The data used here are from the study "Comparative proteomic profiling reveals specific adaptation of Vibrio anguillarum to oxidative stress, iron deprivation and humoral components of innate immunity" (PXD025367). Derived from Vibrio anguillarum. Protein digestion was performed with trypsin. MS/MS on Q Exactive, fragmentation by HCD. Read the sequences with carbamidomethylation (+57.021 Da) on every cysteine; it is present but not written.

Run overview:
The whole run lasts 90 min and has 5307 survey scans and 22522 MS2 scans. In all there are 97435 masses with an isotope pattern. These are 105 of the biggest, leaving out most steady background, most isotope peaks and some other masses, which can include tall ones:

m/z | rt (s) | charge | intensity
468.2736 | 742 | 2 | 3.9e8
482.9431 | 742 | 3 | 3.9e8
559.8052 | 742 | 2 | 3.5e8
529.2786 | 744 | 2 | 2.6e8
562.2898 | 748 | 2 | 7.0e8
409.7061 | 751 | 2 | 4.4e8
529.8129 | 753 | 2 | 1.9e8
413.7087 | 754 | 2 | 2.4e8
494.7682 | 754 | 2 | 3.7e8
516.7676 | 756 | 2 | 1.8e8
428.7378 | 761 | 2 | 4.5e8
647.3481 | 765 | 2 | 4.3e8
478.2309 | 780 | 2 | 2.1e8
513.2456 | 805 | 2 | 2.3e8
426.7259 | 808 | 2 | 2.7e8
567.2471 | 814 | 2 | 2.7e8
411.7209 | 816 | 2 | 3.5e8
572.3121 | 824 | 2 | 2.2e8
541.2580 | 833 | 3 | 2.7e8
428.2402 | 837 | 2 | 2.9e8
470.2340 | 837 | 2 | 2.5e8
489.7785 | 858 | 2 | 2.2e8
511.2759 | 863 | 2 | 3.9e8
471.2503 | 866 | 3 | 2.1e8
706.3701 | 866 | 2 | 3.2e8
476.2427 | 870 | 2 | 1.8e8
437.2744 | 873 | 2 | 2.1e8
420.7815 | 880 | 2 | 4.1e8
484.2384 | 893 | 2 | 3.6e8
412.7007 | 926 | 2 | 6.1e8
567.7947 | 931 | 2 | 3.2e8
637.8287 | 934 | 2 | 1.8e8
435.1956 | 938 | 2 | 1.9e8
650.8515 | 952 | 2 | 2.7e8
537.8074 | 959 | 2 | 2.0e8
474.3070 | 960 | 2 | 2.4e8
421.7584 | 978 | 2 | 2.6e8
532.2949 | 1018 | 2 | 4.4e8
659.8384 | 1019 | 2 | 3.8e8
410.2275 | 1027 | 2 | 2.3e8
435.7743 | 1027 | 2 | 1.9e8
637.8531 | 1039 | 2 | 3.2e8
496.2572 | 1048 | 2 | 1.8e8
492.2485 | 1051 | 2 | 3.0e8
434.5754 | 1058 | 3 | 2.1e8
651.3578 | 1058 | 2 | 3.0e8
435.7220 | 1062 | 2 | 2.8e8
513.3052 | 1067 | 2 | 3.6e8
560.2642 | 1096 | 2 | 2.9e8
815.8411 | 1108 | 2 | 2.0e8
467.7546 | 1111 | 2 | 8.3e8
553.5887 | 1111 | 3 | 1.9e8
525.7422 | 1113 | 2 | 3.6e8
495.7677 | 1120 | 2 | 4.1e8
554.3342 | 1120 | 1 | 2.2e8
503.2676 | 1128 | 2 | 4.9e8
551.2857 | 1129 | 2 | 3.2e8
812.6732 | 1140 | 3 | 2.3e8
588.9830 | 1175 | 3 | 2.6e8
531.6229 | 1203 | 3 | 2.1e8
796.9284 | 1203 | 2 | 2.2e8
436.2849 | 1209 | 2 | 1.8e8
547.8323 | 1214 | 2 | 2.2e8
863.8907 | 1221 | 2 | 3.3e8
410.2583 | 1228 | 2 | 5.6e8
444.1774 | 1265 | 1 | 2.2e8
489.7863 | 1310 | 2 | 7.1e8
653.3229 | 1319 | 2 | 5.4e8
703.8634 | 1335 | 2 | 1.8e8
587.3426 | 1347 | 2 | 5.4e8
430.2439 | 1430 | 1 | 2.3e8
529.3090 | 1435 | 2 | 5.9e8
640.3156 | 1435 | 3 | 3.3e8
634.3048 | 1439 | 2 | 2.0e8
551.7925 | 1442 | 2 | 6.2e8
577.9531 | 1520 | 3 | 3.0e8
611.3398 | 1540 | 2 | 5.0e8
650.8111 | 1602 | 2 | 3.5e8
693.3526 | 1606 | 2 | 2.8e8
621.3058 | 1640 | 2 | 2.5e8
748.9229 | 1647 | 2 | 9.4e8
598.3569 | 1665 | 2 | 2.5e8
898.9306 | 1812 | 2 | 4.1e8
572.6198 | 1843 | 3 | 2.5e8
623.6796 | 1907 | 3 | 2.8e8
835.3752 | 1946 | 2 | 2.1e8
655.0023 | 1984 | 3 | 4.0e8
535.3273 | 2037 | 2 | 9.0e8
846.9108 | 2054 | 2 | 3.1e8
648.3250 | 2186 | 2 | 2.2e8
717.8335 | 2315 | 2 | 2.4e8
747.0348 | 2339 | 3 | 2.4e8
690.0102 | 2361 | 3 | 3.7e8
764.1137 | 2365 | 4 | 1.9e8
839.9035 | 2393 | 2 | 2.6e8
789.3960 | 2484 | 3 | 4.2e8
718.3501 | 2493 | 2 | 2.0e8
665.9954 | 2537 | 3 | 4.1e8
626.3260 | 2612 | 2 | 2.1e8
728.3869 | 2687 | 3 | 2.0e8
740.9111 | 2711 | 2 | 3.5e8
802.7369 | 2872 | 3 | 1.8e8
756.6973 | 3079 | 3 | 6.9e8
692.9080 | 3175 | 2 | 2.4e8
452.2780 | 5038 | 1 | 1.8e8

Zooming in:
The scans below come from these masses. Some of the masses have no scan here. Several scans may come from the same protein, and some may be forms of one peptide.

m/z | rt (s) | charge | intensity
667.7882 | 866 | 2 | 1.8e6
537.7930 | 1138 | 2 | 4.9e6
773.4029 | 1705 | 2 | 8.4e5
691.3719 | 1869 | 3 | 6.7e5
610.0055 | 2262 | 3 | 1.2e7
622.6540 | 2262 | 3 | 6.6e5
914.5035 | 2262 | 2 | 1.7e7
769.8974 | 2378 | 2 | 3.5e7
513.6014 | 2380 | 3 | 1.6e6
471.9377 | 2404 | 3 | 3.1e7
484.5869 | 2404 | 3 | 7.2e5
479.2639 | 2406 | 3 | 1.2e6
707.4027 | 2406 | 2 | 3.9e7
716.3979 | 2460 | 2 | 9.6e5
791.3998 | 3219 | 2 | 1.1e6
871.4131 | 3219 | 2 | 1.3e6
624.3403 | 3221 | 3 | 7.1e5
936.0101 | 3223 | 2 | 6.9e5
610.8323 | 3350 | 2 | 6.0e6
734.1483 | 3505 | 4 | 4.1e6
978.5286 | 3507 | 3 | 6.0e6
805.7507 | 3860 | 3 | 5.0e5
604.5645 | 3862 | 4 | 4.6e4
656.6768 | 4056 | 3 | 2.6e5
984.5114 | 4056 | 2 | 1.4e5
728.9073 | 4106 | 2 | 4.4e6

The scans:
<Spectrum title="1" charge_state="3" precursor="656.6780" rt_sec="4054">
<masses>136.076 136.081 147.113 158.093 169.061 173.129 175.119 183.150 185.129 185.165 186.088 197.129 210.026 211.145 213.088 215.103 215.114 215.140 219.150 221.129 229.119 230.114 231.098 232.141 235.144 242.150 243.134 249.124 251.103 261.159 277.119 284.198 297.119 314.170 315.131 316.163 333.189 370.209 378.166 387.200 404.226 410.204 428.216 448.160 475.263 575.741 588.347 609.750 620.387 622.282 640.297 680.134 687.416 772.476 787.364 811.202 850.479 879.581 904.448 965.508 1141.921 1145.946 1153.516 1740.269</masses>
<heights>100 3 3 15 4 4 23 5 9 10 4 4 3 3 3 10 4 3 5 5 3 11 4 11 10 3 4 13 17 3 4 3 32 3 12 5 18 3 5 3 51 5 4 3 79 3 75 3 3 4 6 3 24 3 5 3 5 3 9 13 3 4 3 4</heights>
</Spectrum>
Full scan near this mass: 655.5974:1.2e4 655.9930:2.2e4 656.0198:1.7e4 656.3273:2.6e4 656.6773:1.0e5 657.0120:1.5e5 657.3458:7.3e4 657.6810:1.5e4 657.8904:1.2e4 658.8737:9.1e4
Fragment annotation: Imm-Y at 136.076, y1-NH3+ at 158.093, b2-H2O+ at 169.061, y1+ at 175.119, int(LA) at 185.129, int(GQ) at 186.088, int(ET-H2O) at 213.088, int(VD) at 215.103, y2-NH3+ at 215.114, int(LE-CO) at 215.140, int(TF-CO) at 221.129, int(ATG) at 230.114, int(ET) at 231.098, y2+ at 232.141, int(QL) at 242.150, int(LE) at 243.134, int(TF) at 249.124, int(VLA) at 284.198, b3-H2O+ at 297.119, int(VVD) at 314.170, b3+ at 315.131, y3-NH3+ at 316.163, y3+ at 333.189, int(ETF) at 378.166, y4-NH3+ at 387.200, y4+ at 404.226, b4-H2O+ at 410.204, b4+ at 428.216, y5+ at 475.263, y6+ at 588.347, b6-H2O+ at 640.297, y7+ at 687.416, b7-H2O+ at 787.364, y8+ at 850.479, b8+ at 904.448, y9+ at 965.508
Likeliest peptide: EGQLETFVVDYVLAATGR
Match confidence: near certain
From: Dihydrolipoyl dehydrogenase (EAY07_07860, A0AAW4AT29)

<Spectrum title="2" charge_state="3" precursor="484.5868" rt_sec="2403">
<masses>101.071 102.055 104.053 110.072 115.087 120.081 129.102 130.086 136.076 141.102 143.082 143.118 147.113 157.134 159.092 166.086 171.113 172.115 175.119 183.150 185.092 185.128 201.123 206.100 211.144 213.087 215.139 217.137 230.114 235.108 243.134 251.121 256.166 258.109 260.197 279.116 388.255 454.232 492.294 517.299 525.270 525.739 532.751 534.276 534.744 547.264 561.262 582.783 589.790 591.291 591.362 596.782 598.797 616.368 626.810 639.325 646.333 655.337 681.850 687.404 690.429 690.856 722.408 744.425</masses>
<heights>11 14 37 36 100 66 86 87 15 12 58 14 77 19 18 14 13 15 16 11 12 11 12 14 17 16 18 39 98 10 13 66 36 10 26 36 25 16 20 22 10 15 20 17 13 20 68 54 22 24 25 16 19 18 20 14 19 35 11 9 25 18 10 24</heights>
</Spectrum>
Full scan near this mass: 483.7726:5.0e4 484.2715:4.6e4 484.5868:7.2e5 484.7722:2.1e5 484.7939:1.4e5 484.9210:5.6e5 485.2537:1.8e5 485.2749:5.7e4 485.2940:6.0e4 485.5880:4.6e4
Fragment annotation: Imm-E at 102.055, a2+ at 115.087, y1-H2O+ at 129.102, y1-NH3+ at 130.086, b2+ at 143.082, y1+ at 147.113, b3+ at 256.166, int(EGA) at 258.109, y2+ at 260.197, y4+ at 388.255, y5+ at 517.299, y12-H2O++ at 589.790, y12++ at 598.797, y6+ at 616.368, y13-H2O++ at 646.333, y13++ at 655.337, y14-H2O++ at 681.850, y7+ at 687.404, y14++ at 690.856, y8+ at 744.425
Likeliest peptide: AALEATLGAVEGALK, carrying a calcium ion in place of two protons (+37.947 Da) at an undetermined site
Match confidence: very likely
From: DNA-binding protein HU-alpha (hupA, A0A191W6X7)

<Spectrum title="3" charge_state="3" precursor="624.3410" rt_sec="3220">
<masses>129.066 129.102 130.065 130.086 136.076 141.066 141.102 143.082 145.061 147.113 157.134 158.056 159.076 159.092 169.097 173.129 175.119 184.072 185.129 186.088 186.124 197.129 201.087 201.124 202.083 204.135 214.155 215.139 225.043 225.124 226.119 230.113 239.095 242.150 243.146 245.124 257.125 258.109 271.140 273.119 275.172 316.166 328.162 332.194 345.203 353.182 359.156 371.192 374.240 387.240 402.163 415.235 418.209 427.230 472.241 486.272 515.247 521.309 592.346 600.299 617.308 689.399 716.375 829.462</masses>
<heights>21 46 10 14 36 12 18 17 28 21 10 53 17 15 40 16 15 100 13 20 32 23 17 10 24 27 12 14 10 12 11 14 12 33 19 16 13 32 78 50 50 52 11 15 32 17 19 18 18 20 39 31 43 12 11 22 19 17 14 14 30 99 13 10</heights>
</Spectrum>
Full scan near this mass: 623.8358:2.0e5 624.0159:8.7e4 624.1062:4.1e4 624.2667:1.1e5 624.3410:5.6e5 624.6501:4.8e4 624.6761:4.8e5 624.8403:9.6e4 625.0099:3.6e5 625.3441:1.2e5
Fragment annotation: y1-H2O+ at 129.102, y1-NH3+ at 130.086, b1+ at 145.061, y1+ at 147.113, b2-H2O+ at 184.072, y2-H2O+ at 186.124, b2+ at 202.083, y2+ at 204.135, a3+ at 245.124, int(AAN) at 257.125, int(GAE) at 258.109, b3+ at 273.119, y3+ at 275.172, int(PAF) at 316.166, int(AAAN) at 328.162, y7++ at 345.203, int(EIQ-H2O) at 353.182, int(EIQ) at 371.192, y4+ at 374.240, b4+ at 402.163, int(VPAF) at 415.235, int(PAFVA) at 486.272, b5+ at 515.247, y5+ at 521.309, y6+ at 592.346, y7+ at 689.399
Likeliest peptide: [+43.0058]-TGAEIQIAAANVPAFVAGK
Match confidence: very likely
From: DNA-binding protein HU-alpha (hupA, A0A191W6X7)

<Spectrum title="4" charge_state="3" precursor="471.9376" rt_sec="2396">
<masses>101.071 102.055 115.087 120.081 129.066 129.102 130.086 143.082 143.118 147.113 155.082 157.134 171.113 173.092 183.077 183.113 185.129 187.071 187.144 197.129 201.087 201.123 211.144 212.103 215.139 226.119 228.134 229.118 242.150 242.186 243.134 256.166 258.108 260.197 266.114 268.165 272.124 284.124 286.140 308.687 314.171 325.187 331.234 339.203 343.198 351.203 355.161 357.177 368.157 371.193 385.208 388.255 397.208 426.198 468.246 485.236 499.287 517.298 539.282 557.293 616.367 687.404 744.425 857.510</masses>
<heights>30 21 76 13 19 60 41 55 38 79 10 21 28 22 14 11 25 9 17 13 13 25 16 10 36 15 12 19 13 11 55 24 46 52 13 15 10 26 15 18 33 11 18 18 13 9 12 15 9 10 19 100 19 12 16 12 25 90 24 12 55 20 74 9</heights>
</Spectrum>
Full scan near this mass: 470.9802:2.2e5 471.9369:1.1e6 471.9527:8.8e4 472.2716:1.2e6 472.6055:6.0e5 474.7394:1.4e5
Relative to scan 2, this peptide measures about 37.95 Da lighter. Shared peaks include scan 2's b3+, y1+, y2+, y4+, y5+, y6+, y7+ and y8+.
Fragment annotation: int(GA-CO) at 101.071, Imm-E at 102.055, a2+ at 115.087, int(GA) at 129.066, y1-H2O+ at 129.102, y1-NH3+ at 130.086, b2+ at 143.082, int(LG-CO) at 143.118, y1+ at 147.113, int(AT-H2O) at 155.082, int(AL-CO) at 157.134, int(LG) at 171.113, int(AT) at 173.092, int(EA-H2O) at 183.077, int(AL) at 185.129, int(EG) at 187.071, int(TL-CO) at 187.144, int(TL-H2O) at 197.129, int(EA) at 201.087, int(VE-CO) at 201.123, int(TL) at 215.139, int(GAV) at 228.134, int(VE) at 229.118, int(LGA) at 242.150, y2-H2O+ at 242.186, int(LE) at 243.134, b3+ at 256.166, int(EGA) at 258.108, y2+ at 260.197, int(VEG) at 286.140, y6++ at 308.687, int(ALE) at 314.171, y3+ at 331.234, int(ATLG) at 343.198, int(GAVE) at 357.177, int(EGAL) at 371.193, b4+ at 385.208, y4+ at 388.255, y5-H2O+ at 499.287, y5+ at 517.298, b6-H2O+ at 539.282, b6+ at 557.293, y6+ at 616.367, y7+ at 687.404, y8+ at 744.425, y9+ at 857.510
Likeliest peptide: AALEATLGAVEGALK
Match confidence: near certain
From: DNA-binding protein HU-alpha (hupA, A0A191W6X7)

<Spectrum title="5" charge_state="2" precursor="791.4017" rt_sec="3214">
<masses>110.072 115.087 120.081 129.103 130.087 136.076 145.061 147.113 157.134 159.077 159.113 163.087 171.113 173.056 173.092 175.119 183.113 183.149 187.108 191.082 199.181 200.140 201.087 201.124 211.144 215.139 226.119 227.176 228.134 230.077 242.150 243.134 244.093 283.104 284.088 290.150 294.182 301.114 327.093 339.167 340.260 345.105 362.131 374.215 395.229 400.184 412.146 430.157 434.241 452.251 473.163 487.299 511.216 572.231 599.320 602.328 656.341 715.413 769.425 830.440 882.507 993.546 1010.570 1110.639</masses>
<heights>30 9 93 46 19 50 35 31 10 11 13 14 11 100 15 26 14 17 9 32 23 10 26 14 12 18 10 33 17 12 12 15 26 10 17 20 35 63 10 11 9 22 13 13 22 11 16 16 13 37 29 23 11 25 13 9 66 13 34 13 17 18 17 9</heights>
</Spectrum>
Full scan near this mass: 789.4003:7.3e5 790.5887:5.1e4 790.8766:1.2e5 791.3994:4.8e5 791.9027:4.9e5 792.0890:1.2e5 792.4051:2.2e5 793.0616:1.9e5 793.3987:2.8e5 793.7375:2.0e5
Fragment annotation: Imm-F at 120.081, y1-H2O+ at 129.103, y1-NH3+ at 130.087, a1+ at 145.061, y1+ at 147.113, int(GT) at 159.077, int(IG) at 171.113, b1+ at 173.056, int(LI-CO) at 199.181, int(QV-CO) at 200.140, int(LI) at 227.176, int(QV) at 228.134, b2+ at 230.077, int(QL) at 242.150, int(DQ) at 244.093, y2+ at 294.182, int(GDQ) at 301.114, b3-H2O+ at 327.093, b3+ at 345.105, y3+ at 395.229, int(GDQV) at 400.184, y4-H2O+ at 434.241, y4+ at 452.251, b4+ at 473.163, b5+ at 572.231, y5+ at 599.320, y6+ at 656.341, y7+ at 769.425, y8+ at 882.507, y9-NH3+ at 993.546, y9+ at 1010.570
Likeliest peptide: [+43.0058]-EGDQVQLIGFGTFK
Match confidence: very likely
From: DNA-binding protein HU-alpha (hupA, A0A191W6X7)

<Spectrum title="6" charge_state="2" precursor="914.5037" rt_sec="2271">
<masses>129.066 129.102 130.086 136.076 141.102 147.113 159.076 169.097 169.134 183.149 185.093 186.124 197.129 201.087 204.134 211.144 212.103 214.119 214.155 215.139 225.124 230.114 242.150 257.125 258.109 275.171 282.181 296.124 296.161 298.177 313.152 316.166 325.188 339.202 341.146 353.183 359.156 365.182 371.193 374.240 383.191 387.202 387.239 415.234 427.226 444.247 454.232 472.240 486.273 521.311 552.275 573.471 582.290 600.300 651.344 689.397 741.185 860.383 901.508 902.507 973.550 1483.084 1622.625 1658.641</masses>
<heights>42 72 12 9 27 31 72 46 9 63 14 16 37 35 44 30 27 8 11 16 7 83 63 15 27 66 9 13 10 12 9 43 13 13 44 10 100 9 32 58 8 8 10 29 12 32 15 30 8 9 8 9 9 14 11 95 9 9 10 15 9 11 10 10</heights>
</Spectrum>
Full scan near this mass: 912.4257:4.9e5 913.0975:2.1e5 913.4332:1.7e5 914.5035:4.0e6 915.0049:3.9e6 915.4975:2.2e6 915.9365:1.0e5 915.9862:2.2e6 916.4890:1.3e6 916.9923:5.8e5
Against scan 3, this peptide measures about 43.01 Da lighter. Recurring here: scan 3's y1+, y2+, y3+, y4+, y5+ and y7+. Moved by the same mass: scan 3's b2+ to 159.076, b3+ to 230.114, b4+ to 359.156, b5+ to 472.240.
Fragment annotation: int(GA) at 129.066, y1-H2O+ at 129.102, y1-NH3+ at 130.086, int(PA-CO) at 141.102, y1+ at 147.113, b2+ at 159.076, int(PA) at 169.097, int(VP-CO) at 169.134, y2-H2O+ at 186.124, int(VP) at 197.129, int(AE) at 201.087, y2+ at 204.134, b3-H2O+ at 212.103, int(NV) at 214.119, int(IQ-CO) at 214.155, b3+ at 230.114, int(IQ) at 242.150, int(AAN) at 257.125, int(GAE) at 258.109, y3+ at 275.171, int(PAF) at 316.166, b4-H2O+ at 341.146, int(EIQ-H2O) at 353.183, b4+ at 359.156, int(EIQ) at 371.193, y4+ at 374.240, int(VPAF) at 415.234, a5+ at 444.247, b5-H2O+ at 454.232, b5+ at 472.240, int(PAFVA) at 486.273, y5+ at 521.311, b6-H2O+ at 582.290, b6+ at 600.300, y7+ at 689.397, y9+ at 902.507, y10+ at 973.550
Likeliest peptide: TGAEIQIAAANVPAFVAGK
Match confidence: near certain
From: DNA-binding protein HU-alpha (hupA, A0A191W6X7)

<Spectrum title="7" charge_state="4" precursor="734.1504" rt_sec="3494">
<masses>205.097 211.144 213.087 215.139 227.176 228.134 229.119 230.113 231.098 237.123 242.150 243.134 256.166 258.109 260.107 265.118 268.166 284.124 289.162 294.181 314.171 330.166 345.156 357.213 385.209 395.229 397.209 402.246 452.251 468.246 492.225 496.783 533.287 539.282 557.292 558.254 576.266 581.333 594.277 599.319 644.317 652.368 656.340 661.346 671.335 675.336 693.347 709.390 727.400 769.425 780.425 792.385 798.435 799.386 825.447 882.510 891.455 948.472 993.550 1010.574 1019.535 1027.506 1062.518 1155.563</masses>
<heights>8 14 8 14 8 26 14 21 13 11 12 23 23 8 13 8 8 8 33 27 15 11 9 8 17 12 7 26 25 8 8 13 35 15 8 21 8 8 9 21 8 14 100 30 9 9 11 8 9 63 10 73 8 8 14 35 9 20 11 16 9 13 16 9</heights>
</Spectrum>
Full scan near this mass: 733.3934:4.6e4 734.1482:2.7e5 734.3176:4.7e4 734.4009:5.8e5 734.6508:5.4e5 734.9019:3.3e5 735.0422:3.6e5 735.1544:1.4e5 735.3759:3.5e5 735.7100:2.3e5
Compared with scan 4, the neutral mass is about 1519.78 Da heavier. The peaks in common include that scan's b3+, b4+ and b6+.
Fragment annotation: int(GF) at 205.097, int(TL) at 215.139, int(LI) at 227.176, int(QV) at 228.134, int(VE) at 229.119, int(QL) at 242.150, int(LE) at 243.134, b3+ at 256.166, int(EGA) at 258.109, y2+ at 294.181, int(ALE) at 314.171, a4+ at 357.213, b4+ at 385.209, y3+ at 395.229, y4+ at 452.251, y9-H2O++ at 496.783, b6-H2O+ at 539.282, b6+ at 557.292, y5+ at 599.319, b7-H2O+ at 652.368, y6+ at 656.340, b8-H2O+ at 709.390, b8+ at 727.400, y7+ at 769.425, b9-H2O+ at 780.425, b9+ at 798.435, y8+ at 882.510, y9-NH3+ at 993.550, y9+ at 1010.574
Likeliest peptide: AALEATLGAVEGALKEGDQVQLIGFGTFK
Match confidence: very likely
From: DNA-binding protein HU-alpha (hupA, A0A191W6X7)

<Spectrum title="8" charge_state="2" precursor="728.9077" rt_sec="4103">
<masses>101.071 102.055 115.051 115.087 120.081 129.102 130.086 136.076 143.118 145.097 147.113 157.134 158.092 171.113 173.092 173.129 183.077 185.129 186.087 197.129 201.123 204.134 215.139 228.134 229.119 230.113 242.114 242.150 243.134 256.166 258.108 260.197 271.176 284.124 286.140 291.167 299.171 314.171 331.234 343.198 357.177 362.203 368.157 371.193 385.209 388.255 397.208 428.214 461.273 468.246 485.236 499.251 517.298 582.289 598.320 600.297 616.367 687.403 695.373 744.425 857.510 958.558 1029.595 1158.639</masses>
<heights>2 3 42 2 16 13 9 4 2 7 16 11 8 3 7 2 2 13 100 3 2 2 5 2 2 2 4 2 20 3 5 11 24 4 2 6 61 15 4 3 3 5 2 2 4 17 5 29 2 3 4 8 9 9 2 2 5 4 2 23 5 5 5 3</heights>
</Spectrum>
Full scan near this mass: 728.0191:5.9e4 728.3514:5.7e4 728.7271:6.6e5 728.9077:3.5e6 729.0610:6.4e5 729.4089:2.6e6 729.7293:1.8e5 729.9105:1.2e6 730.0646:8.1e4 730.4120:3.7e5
Compared with scan 4, this peptide measures about 43.01 Da heavier. The peaks in common include scan 4's y2+, y3+, y4+, y5+, y6+, y7+, y8+ and y9+. Moved by the same mass: scan 4's b2+ to 186.087, b3+ to 299.171, b4+ to 428.214, b6+ to 600.297.
Fragment annotation: Imm-E at 102.055, b1+ at 115.051, y1-H2O+ at 129.102, y1-NH3+ at 130.086, int(LG-CO) at 143.118, int(AT-CO) at 145.097, y1+ at 147.113, int(AL-CO) at 157.134, a2+ at 158.092, int(LG) at 171.113, int(AT) at 173.092, int(AL) at 185.129, b2+ at 186.087, int(TL-H2O) at 197.129, int(VE-CO) at 201.123, int(TL) at 215.139, int(GAV) at 228.134, int(VE) at 229.119, int(LGA) at 242.150, int(LE) at 243.134, int(EGA) at 258.108, y2+ at 260.197, a3+ at 271.176, int(VEG) at 286.140, b3+ at 299.171, int(ALE) at 314.171, y3+ at 331.234, int(ATLG) at 343.198, int(GAVE) at 357.177, int(EGAL) at 371.193, int(ALEA) at 385.209, y4+ at 388.255, b4+ at 428.214, b5+ at 499.251, y5+ at 517.298, b6-H2O+ at 582.289, b6+ at 600.297, y6+ at 616.367, y7+ at 687.403, b7-H2O+ at 695.373, y8+ at 744.425, y9+ at 857.510, y10+ at 958.558, y11+ at 1029.595, y12+ at 1158.639
Likeliest peptide: [+43.0058]-AALEATLGAVEGALK
Match confidence: very likely
From: DNA-binding protein HU-alpha (hupA, A0A191W6X7)

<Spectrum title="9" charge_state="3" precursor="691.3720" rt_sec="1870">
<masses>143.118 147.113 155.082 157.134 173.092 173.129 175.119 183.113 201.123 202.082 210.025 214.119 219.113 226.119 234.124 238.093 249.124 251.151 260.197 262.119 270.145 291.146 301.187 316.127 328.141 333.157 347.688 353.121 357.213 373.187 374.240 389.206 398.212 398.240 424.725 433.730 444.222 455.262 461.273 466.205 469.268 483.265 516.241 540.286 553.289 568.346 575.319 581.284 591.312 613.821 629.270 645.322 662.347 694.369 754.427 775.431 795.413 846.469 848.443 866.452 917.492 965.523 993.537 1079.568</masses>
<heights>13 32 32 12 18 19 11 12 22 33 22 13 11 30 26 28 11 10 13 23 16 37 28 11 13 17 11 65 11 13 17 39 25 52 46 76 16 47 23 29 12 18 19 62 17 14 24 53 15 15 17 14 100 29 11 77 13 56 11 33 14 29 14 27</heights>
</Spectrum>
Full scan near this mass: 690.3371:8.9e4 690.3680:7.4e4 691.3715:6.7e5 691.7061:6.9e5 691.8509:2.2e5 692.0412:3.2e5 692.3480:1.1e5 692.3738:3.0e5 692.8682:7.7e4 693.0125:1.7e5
Fragment annotation: y1+ at 147.113, b2+ at 155.082, int(TA) at 173.092, int(IS-CO) at 173.129, int(IS-H2O) at 183.113, int(IS) at 201.123, int(SN) at 202.082, int(VN) at 214.119, int(AF) at 219.113, b3+ at 226.119, int(NF-CO) at 234.124, int(HI) at 251.151, y2+ at 260.197, int(NF) at 262.119, b6++ at 291.146, int(NSN) at 316.127, int(NFA) at 333.157, b7++ at 347.688, y3-NH3+ at 357.213, b4+ at 373.187, y3+ at 374.240, b8-H2O++ at 389.206, b8++ at 398.212, b9-H2O++ at 424.725, b9++ at 433.730, b5+ at 444.222, y4+ at 461.273, b10++ at 483.265, b11++ at 540.286, a6+ at 553.289, y5+ at 575.319, b6+ at 581.284, b12++ at 613.821, y6-NH3+ at 645.322, y6+ at 662.347, b7+ at 694.369, y7+ at 775.431, b8+ at 795.413, y8+ at 846.469, b9-H2O+ at 848.443, b9+ at 866.452, b10+ at 965.523, y9+ at 993.537, b11+ at 1079.568
Likeliest peptide: PGAFAHITAVNFAISNSNLK
Match confidence: near certain
From: Phospholipase C/D domain-containing protein (EAY07_02965, A0A241NL58)

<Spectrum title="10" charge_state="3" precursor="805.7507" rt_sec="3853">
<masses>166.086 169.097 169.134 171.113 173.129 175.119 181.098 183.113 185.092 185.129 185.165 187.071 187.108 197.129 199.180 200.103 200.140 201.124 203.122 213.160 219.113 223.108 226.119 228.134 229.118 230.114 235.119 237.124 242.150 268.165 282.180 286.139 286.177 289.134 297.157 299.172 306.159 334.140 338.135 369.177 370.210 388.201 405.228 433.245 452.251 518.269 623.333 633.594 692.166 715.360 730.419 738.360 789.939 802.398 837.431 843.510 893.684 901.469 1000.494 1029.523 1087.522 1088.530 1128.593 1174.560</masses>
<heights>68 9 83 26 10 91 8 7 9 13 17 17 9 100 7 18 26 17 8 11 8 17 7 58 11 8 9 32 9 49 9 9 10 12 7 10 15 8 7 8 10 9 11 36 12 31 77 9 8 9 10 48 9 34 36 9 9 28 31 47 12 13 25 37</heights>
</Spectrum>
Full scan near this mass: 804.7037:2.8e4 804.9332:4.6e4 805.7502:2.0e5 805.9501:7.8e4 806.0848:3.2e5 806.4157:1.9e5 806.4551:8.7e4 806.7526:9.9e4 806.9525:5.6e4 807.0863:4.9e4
Fragment annotation: b2-NH3+ at 169.097, y1+ at 175.119, int(TLA-H2O) at 268.165, int(VDA) at 286.139, int(TLA) at 286.177, y2-NH3+ at 289.134, b3-H2O+ at 297.157, y2+ at 306.159, int(DAF) at 334.140, int(SSY) at 338.135, y3-NH3+ at 388.201, y3+ at 405.228, y5+ at 623.333, b7+ at 715.360, y6+ at 738.360, b8+ at 802.398, y7+ at 837.431, b9+ at 901.469, y8+ at 1000.494, b10+ at 1029.523, y9+ at 1087.522, y9+ isotope at 1088.530, b11+ at 1128.593, y10+ at 1174.560
Likeliest peptide: KGETLADSVQVISSYVDAFVMR
Match confidence: near certain
From: Aspartate carbamoyltransferase (pyrB, A0A1Y0NW44)

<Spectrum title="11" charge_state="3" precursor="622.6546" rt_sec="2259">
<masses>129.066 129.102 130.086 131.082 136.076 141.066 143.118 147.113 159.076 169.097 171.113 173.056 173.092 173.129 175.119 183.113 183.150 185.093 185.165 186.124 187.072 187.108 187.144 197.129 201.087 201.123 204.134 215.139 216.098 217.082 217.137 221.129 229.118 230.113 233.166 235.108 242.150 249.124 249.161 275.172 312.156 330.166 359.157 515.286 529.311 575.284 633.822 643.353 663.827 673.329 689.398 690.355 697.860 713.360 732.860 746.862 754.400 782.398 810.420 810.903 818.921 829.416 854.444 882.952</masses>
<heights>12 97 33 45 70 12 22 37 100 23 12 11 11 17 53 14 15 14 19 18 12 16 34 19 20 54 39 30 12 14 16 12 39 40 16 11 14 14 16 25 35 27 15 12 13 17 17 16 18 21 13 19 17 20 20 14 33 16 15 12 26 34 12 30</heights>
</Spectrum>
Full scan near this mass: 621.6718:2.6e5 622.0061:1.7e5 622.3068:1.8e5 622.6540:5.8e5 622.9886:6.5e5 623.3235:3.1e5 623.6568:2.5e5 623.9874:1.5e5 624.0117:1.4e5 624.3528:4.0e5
Fragment annotation: none
Likeliest peptide: none found

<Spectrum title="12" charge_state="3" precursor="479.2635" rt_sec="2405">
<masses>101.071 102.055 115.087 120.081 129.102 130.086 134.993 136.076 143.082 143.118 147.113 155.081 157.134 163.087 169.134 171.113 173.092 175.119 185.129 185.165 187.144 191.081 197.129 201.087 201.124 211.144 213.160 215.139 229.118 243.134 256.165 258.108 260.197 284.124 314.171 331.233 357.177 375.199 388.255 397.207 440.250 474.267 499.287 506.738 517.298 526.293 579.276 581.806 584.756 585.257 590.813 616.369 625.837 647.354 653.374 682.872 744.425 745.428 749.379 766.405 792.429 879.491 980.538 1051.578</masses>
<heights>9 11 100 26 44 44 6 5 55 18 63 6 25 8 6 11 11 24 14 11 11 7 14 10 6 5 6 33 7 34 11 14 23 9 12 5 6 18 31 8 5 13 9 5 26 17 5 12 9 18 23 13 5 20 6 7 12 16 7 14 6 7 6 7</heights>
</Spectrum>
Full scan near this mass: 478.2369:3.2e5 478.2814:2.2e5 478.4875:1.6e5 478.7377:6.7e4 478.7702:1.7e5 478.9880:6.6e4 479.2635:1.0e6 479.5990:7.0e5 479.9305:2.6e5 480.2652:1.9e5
Fragment annotation: none
Likeliest peptide: no peptide assigned

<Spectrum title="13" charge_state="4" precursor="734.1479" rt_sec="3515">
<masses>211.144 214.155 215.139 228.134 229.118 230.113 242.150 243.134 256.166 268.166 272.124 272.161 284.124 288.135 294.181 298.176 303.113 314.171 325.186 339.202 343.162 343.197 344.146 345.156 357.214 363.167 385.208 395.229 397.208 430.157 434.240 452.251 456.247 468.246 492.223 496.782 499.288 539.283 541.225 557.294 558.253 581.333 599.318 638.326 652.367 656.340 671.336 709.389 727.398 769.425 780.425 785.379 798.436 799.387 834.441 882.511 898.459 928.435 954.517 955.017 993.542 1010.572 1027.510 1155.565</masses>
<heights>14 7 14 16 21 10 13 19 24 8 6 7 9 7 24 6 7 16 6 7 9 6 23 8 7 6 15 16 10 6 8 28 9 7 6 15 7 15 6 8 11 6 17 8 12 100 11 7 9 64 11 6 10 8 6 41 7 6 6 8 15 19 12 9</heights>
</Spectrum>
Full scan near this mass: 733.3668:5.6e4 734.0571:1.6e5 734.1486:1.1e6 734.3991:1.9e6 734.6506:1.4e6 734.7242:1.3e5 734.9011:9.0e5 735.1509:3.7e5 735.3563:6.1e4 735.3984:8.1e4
The same precursor as scan 7 and at about the same time. Recurring here: scan 7's y2+, y3+, y4+, y5+, y6+, y7+, y8+ and y9+.
Fragment annotation: int(QL-CO) at 214.155, int(TL) at 215.139, int(QV) at 228.134, int(VE) at 229.118, int(QL) at 242.150, int(LE) at 243.134, b3+ at 256.166, int(TLG) at 272.161, y2+ at 294.181, int(ALE) at 314.171, int(DQV) at 343.162, int(ATLG) at 343.197, a4+ at 357.214, int(GFGT) at 363.167, b4+ at 385.208, y3+ at 395.229, int(EGDQ) at 430.157, y4-H2O+ at 434.240, y4+ at 452.251, b5+ at 456.247, y9-H2O++ at 496.782, b6-H2O+ at 539.283, b6+ at 557.294, y5+ at 599.318, y6-H2O+ at 638.326, b7-H2O+ at 652.367, y6+ at 656.340, b8-H2O+ at 709.389, b8+ at 727.398, y7+ at 769.425, b9-H2O+ at 780.425, b9+ at 798.436, y8+ at 882.511, y18++ at 954.517, y18++ isotope at 955.017, y9-NH3+ at 993.542, y9+ at 1010.572
Likeliest peptide: AALEATLGAVEGALKEGDQVQLIGFGTFK
Match confidence: near certain
From: DNA-binding protein HU-alpha (hupA, A0A191W6X7)

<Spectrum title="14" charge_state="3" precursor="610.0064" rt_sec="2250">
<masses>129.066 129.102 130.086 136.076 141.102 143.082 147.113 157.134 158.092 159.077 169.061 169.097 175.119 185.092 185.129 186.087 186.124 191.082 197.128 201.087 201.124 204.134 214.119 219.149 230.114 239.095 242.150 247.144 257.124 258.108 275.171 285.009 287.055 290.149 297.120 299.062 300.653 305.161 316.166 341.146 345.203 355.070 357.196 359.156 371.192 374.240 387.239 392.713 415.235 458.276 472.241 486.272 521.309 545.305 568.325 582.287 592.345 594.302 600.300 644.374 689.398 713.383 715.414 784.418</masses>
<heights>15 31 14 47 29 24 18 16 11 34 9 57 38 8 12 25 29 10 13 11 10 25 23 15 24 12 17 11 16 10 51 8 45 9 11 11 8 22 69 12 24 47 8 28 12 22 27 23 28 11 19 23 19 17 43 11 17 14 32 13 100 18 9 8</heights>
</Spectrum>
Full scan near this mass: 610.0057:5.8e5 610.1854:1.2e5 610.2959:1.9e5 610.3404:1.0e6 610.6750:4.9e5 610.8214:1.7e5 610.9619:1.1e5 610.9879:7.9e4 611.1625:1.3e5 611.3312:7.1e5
The same neutral mass as scan 6, at another charge and at about the same time. The peaks in common include that scan's b5+, b6+, y1+, y2+, y3+, y4+, y5+ and y7+.
Fragment annotation: y1-H2O+ at 129.102, y1-NH3+ at 130.086, y1+ at 147.113, b2+ at 159.077, y2-H2O+ at 186.124, y2+ at 204.134, int(AAA) at 214.119, b3+ at 230.114, int(AAN) at 257.124, int(GAE) at 258.108, y3+ at 275.171, int(PAF) at 316.166, b4-H2O+ at 341.146, y7++ at 345.203, b4+ at 359.156, int(EIQ) at 371.192, y4+ at 374.240, int(VPAF) at 415.235, b5+ at 472.241, int(PAFVA) at 486.272, y5+ at 521.309, b6-H2O+ at 582.287, y6+ at 592.345, b6+ at 600.300, y7+ at 689.398, b7+ at 713.383, b8+ at 784.418
Likeliest peptide: TGAEIQIAAANVPAFVAGK
Match confidence: near certain
From: DNA-binding protein HU-alpha (hupA, A0A191W6X7)

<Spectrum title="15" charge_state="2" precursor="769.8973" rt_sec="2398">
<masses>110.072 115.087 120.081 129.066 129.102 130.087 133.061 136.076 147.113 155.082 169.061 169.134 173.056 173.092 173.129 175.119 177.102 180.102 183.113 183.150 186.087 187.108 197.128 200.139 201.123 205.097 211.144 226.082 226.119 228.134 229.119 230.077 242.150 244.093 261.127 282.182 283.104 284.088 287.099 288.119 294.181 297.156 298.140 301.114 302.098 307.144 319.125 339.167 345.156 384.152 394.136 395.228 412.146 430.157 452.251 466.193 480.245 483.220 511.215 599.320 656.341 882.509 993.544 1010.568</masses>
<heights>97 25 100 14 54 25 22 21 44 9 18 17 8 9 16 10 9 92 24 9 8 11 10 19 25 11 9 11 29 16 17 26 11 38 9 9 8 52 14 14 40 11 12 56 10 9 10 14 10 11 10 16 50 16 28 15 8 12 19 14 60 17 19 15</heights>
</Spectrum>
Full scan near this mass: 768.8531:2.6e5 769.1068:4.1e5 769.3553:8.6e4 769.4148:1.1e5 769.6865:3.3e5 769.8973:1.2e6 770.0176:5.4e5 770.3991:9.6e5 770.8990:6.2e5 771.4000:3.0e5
Compared with scan 5, this peptide measures about 43.01 Da lighter. Shared peaks include that scan's y1+, y2+, y3+, y4+, y5+, y6+, y8+ and y9+. Shifted by that mass: scan 5's b3+ to 302.098, b4+ to 430.157.
Fragment annotation: Imm-F at 120.081, y1-H2O+ at 129.102, y1-NH3+ at 130.087, y1+ at 147.113, b2-H2O+ at 169.061, b3-H2O+ at 284.088, y2+ at 294.181, int(GDQ) at 301.114, b3+ at 302.098, y3+ at 395.228, b4-H2O+ at 412.146, b4+ at 430.157, y4+ at 452.251, b5-H2O+ at 511.215, y5+ at 599.320, y6+ at 656.341, y8+ at 882.509, y9-NH3+ at 993.544, y9+ at 1010.568
Likeliest peptide: EGDQVQLIGFGTFK
Match confidence: near certain
From: DNA-binding protein HU-alpha (hupA, A0A191W6X7)

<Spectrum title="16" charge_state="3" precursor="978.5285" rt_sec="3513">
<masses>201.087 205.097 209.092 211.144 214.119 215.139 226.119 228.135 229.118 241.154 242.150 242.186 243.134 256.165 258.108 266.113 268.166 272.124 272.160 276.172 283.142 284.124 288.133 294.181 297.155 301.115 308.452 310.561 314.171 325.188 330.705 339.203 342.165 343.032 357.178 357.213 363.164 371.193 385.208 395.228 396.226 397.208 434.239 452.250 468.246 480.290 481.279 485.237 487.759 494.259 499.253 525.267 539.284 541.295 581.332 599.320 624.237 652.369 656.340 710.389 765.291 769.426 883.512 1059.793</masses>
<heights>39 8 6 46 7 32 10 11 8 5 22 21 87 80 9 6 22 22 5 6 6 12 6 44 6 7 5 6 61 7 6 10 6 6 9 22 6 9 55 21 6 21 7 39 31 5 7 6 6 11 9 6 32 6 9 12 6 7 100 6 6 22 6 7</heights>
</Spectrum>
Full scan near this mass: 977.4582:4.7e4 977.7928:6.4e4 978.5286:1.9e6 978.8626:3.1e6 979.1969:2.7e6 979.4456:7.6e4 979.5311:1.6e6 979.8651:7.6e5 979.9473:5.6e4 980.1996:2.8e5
Same neutral mass as scan 13, at another charge and at about the same time. Shared peaks include that scan's b3+, b4+, y2+, y3+, y4+, y5+, y6+ and y7+.
Fragment annotation: int(GAV) at 228.135, int(LGA) at 242.150, b3+ at 256.165, int(EGA) at 258.108, int(TLG) at 272.160, y2-H2O+ at 276.172, y2+ at 294.181, int(GDQ) at 301.115, int(ALE) at 314.171, int(GAVE) at 357.178, a4+ at 357.213, int(GFGT) at 363.164, int(EGAL) at 371.193, b4+ at 385.208, y3+ at 395.228, y4-H2O+ at 434.239, y4+ at 452.250, b6-H2O+ at 539.284, y5+ at 599.320, b7-H2O+ at 652.369, y6+ at 656.340, y7+ at 769.426
Likeliest peptide: AALEATLGAVEGALKEGDQVQLIGFGTFK
Match confidence: very likely
From: DNA-binding protein HU-alpha (hupA, A0A191W6X7)

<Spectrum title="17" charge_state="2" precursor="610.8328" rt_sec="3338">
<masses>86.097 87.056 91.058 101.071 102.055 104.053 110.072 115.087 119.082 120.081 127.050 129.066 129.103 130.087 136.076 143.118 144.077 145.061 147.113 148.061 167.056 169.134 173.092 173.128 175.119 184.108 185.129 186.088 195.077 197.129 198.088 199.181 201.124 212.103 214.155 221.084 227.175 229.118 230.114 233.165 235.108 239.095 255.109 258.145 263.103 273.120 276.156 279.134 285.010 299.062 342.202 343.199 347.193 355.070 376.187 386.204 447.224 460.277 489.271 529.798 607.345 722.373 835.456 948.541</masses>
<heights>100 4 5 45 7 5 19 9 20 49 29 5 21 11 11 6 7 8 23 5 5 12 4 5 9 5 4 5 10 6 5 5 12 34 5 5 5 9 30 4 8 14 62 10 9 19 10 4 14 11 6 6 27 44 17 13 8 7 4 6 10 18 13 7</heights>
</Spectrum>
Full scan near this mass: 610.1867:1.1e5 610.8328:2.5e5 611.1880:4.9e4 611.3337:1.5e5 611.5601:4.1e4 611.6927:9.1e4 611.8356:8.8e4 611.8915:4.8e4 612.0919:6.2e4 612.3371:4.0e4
Fragment annotation: Imm-L/I at 86.097, Imm-Q at 101.071, Imm-E at 102.055, Imm-F at 120.081, y1-H2O+ at 129.103, y1-NH3+ at 130.087, b1+ at 145.061, y1+ at 147.113, int(IA) at 185.129, int(LI-CO) at 199.181, int(ID-CO) at 201.124, int(LI) at 227.175, int(ID) at 229.118, int(DF-CO) at 235.108, b2-H2O+ at 255.109, y2-H2O+ at 258.145, int(DF) at 263.103, b2+ at 273.120, y2+ at 276.156, int(LID) at 342.202, y3+ at 347.193, int(IDF) at 376.187, b3+ at 386.204, int(DFIA) at 447.224, y4+ at 460.277, int(LIDF) at 489.271, y9-H2O++ at 529.798, y5+ at 607.345, y6+ at 722.373, y7+ at 835.456, y8+ at 948.541
Likeliest peptide: [+43.0058]-TQLIDFIAEK
Match confidence: very likely
From: DNA-binding protein HU-alpha (hupA, A0A191W6X7)

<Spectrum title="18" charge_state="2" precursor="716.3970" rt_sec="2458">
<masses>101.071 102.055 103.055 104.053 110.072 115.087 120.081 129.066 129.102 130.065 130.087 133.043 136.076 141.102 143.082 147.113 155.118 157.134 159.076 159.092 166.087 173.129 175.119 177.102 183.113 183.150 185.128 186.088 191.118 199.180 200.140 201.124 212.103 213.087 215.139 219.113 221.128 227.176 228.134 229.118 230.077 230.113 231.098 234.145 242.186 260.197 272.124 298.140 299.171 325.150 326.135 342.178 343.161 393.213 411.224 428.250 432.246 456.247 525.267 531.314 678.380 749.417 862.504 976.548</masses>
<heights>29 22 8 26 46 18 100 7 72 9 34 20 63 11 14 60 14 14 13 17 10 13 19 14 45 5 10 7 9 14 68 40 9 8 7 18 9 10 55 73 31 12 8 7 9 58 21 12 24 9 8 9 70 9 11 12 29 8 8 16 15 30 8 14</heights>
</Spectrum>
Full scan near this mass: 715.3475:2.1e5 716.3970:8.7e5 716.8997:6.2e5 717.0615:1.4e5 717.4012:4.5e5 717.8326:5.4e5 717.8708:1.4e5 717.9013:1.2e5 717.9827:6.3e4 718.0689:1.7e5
Fragment annotation: Imm-F at 120.081, y1-H2O+ at 129.102, y1-NH3+ at 130.087, y1+ at 147.113, a2+ at 201.124, b2+ at 229.118, y2-H2O+ at 242.186, y2+ at 260.197, int(VGD) at 272.124, int(NIA) at 299.171, b3-H2O+ at 325.150, b3-NH3+ at 326.135, int(NIN) at 342.178, b3+ at 343.161, a4+ at 428.250, y4+ at 432.246, b4+ at 456.247, y5+ at 531.314, y6+ at 678.380, y7+ at 749.417, y8+ at 862.504, y9+ at 976.548
Likeliest peptide: LDNINIAFVGDLK
Match confidence: near certain
From: Aspartate carbamoyltransferase (pyrB, A0A1Y0NW44)

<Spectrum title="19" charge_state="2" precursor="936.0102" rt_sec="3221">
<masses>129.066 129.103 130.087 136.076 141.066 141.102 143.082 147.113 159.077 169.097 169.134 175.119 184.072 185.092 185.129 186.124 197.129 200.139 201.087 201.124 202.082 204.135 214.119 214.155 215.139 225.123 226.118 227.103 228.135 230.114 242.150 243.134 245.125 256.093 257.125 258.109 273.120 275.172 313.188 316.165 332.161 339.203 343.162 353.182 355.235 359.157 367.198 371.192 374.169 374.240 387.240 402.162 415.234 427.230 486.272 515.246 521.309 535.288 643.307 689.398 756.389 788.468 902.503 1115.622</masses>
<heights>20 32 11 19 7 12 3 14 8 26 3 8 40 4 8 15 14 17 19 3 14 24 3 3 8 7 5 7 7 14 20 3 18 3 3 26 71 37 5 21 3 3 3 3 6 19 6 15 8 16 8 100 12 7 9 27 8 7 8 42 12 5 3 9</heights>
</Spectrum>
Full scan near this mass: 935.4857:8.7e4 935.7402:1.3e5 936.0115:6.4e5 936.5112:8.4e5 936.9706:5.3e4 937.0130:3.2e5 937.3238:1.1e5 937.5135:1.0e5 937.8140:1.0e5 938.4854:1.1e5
Same neutral mass as scan 3, in a different charge state and at about the same time. Recurring here: that scan's b4+, b5+, y1+, y2+, y3+, y4+, y5+ and y7+.
Fragment annotation: int(GA) at 129.066, y1-H2O+ at 129.103, y1-NH3+ at 130.087, int(PA-CO) at 141.102, int(AA) at 143.082, y1+ at 147.113, int(PA) at 169.097, int(VP-CO) at 169.134, b2-H2O+ at 184.072, int(IA) at 185.129, y2-H2O+ at 186.124, int(VP) at 197.129, int(AE) at 201.087, b2+ at 202.082, y2+ at 204.135, int(NV) at 214.119, int(IQ-CO) at 214.155, int(EI-CO) at 215.139, int(EI-H2O) at 225.123, int(VAG) at 228.135, int(IQ) at 242.150, int(EI) at 243.134, a3+ at 245.125, int(AAN) at 257.125, int(GAE) at 258.109, b3+ at 273.120, y3+ at 275.172, int(QIA) at 313.188, int(PAF) at 316.165, int(EIQ-H2O) at 353.182, int(IQI) at 355.235, int(EIQ) at 371.192, a4+ at 374.169, y4+ at 374.240, b4+ at 402.162, int(VPAF) at 415.234, int(PAFVA) at 486.272, b5+ at 515.246, y5+ at 521.309, b6+ at 643.307, y7+ at 689.398, b7+ at 756.389, y8+ at 788.468, y9+ at 902.503, y12+ at 1115.622
Likeliest peptide: [+43.0058]-TGAEIQIAAANVPAFVAGK
Match confidence: very likely
From: DNA-binding protein HU-alpha (hupA, A0A191W6X7)

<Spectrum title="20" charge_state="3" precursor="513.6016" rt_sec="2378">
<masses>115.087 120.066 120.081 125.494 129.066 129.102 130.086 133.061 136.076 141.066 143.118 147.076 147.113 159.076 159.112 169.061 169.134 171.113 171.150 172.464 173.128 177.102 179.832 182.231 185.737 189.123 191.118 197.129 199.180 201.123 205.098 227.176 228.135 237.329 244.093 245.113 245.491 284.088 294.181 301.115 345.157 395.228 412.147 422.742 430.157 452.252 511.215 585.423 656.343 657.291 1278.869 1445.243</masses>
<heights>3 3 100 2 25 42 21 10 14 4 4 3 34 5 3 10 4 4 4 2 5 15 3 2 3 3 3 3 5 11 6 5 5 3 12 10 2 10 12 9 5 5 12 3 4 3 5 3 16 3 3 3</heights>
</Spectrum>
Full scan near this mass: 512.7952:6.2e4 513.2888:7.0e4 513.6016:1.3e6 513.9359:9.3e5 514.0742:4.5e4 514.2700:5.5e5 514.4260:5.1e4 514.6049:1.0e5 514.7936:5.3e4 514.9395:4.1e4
Same neutral mass as scan 15, at another charge and at about the same time. Recurring here: scan 15's b4+, y1+, y2+, y3+, y4+ and y6+.
Fragment annotation: Imm-F at 120.081, y1-H2O+ at 129.102, y1-NH3+ at 130.086, int(IG-CO) at 143.118, y1+ at 147.113, a2+ at 159.076, b2-H2O+ at 169.061, int(IG) at 171.113, int(GF-CO) at 177.102, int(LI-CO) at 199.180, int(GF) at 205.098, int(LI) at 227.176, int(QV) at 228.135, int(DQ) at 244.093, b3-H2O+ at 284.088, y2+ at 294.181, int(GDQ) at 301.115, y3+ at 395.228, b4-H2O+ at 412.147, b4+ at 430.157, y4+ at 452.252, b5-H2O+ at 511.215, y6+ at 656.343, b6+ at 657.291
Likeliest peptide: EGDQVQLIGFGTFK
Match confidence: near certain
From: DNA-binding protein HU-alpha (hupA, A0A191W6X7)

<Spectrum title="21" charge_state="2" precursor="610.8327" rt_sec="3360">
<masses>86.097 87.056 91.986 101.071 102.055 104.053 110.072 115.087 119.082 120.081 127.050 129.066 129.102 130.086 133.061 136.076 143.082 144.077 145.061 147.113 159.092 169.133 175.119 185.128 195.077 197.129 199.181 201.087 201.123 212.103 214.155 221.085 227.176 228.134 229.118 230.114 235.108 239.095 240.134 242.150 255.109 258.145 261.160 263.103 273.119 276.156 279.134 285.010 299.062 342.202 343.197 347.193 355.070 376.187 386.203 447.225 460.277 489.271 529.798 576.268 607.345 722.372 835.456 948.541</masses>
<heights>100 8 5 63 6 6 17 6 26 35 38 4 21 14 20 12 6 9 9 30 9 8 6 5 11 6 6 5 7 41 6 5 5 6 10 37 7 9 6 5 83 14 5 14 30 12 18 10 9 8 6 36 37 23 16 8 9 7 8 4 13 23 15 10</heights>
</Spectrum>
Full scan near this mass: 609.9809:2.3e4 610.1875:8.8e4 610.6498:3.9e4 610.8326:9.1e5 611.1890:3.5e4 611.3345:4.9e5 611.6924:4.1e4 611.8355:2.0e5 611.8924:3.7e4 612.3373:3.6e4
Same precursor as scan 17 and at about the same time. Recurring here: scan 17's y1+, y2+, y3+, y4+, y5+, y6+, y7+ and y8+.
Fragment annotation: Imm-L/I at 86.097, Imm-Q at 101.071, Imm-E at 102.055, Imm-F at 120.081, y1-H2O+ at 129.102, y1-NH3+ at 130.086, b1+ at 145.061, y1+ at 147.113, int(IA) at 185.128, int(LI-CO) at 199.181, int(AE) at 201.087, int(ID-CO) at 201.123, int(QL-CO) at 214.155, int(LI) at 227.176, int(ID) at 229.118, int(DF-CO) at 235.108, int(QL) at 242.150, b2-H2O+ at 255.109, y2-H2O+ at 258.145, int(FI) at 261.160, int(DF) at 263.103, b2+ at 273.119, y2+ at 276.156, int(LID) at 342.202, y3+ at 347.193, int(IDF) at 376.187, b3+ at 386.203, int(DFIA) at 447.225, y4+ at 460.277, int(LIDF) at 489.271, y9-H2O++ at 529.798, y5+ at 607.345, y6+ at 722.372, y7+ at 835.456, y8+ at 948.541
Likeliest peptide: [+43.0058]-TQLIDFIAEK
Match confidence: very likely
From: DNA-binding protein HU-alpha (hupA, A0A191W6X7)

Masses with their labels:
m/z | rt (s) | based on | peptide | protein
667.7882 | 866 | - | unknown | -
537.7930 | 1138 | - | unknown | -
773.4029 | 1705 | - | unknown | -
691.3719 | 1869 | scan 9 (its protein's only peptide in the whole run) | PGAFAHITAVNFAISNSNLK | Phospholipase C/D domain-containing protein (A0A241NL58) (rests on one peptide)
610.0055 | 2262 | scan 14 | TGAEIQIAAANVPAFVAGK | hupA
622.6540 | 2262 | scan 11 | unknown | -
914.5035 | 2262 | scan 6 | TGAEIQIAAANVPAFVAGK | hupA
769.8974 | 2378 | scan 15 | EGDQVQLIGFGTFK | hupA
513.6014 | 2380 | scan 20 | EGDQVQLIGFGTFK | hupA
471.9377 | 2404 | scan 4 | AALEATLGAVEGALK | hupA
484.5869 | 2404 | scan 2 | AALEATLGAVEGALK plus a calcium ion in place of two protons (+37.947 Da), site not determined | hupA
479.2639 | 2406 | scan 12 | unknown | -
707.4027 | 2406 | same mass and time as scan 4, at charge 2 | AALEATLGAVEGALK | hupA
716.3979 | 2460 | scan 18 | LDNINIAFVGDLK | pyrB
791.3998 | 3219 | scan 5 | [+43.0058]-EGDQVQLIGFGTFK | hupA
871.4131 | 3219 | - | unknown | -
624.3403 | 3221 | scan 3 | [+43.0058]-TGAEIQIAAANVPAFVAGK | hupA
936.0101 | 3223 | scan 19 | [+43.0058]-TGAEIQIAAANVPAFVAGK | hupA
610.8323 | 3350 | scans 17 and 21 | [+43.0058]-TQLIDFIAEK | hupA
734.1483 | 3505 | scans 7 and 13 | AALEATLGAVEGALKEGDQVQLIGFGTFK | hupA
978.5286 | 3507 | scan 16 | AALEATLGAVEGALKEGDQVQLIGFGTFK | hupA
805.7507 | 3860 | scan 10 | KGETLADSVQVISSYVDAFVMR | pyrB
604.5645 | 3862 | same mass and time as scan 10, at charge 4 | KGETLADSVQVISSYVDAFVMR | pyrB
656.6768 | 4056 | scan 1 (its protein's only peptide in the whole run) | EGQLETFVVDYVLAATGR | Dihydrolipoyl dehydrogenase (A0AAW4AT29) (rests on one peptide)
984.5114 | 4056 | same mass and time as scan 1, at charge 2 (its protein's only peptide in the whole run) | EGQLETFVVDYVLAATGR | Dihydrolipoyl dehydrogenase (A0AAW4AT29) (rests on one peptide)
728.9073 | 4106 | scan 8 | [+43.0058]-AALEATLGAVEGALK | hupA

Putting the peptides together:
- Scans 2, 3, 4, 5, 6, 7, 8, 13, 14, 15, 16, 17, 19, 20 and 21: 5 peptides of DNA-binding protein HU-alpha (hupA, A0A191W6X7). These scans cover residues 4-13, 23-51 and 65-83 of its 90 residues.
- Scans 10 and 18: 2 peptides of Aspartate carbamoyltransferase (pyrB, A0A1Y0NW44). These scans cover residues 85-106 and 153-165 of its 309 residues.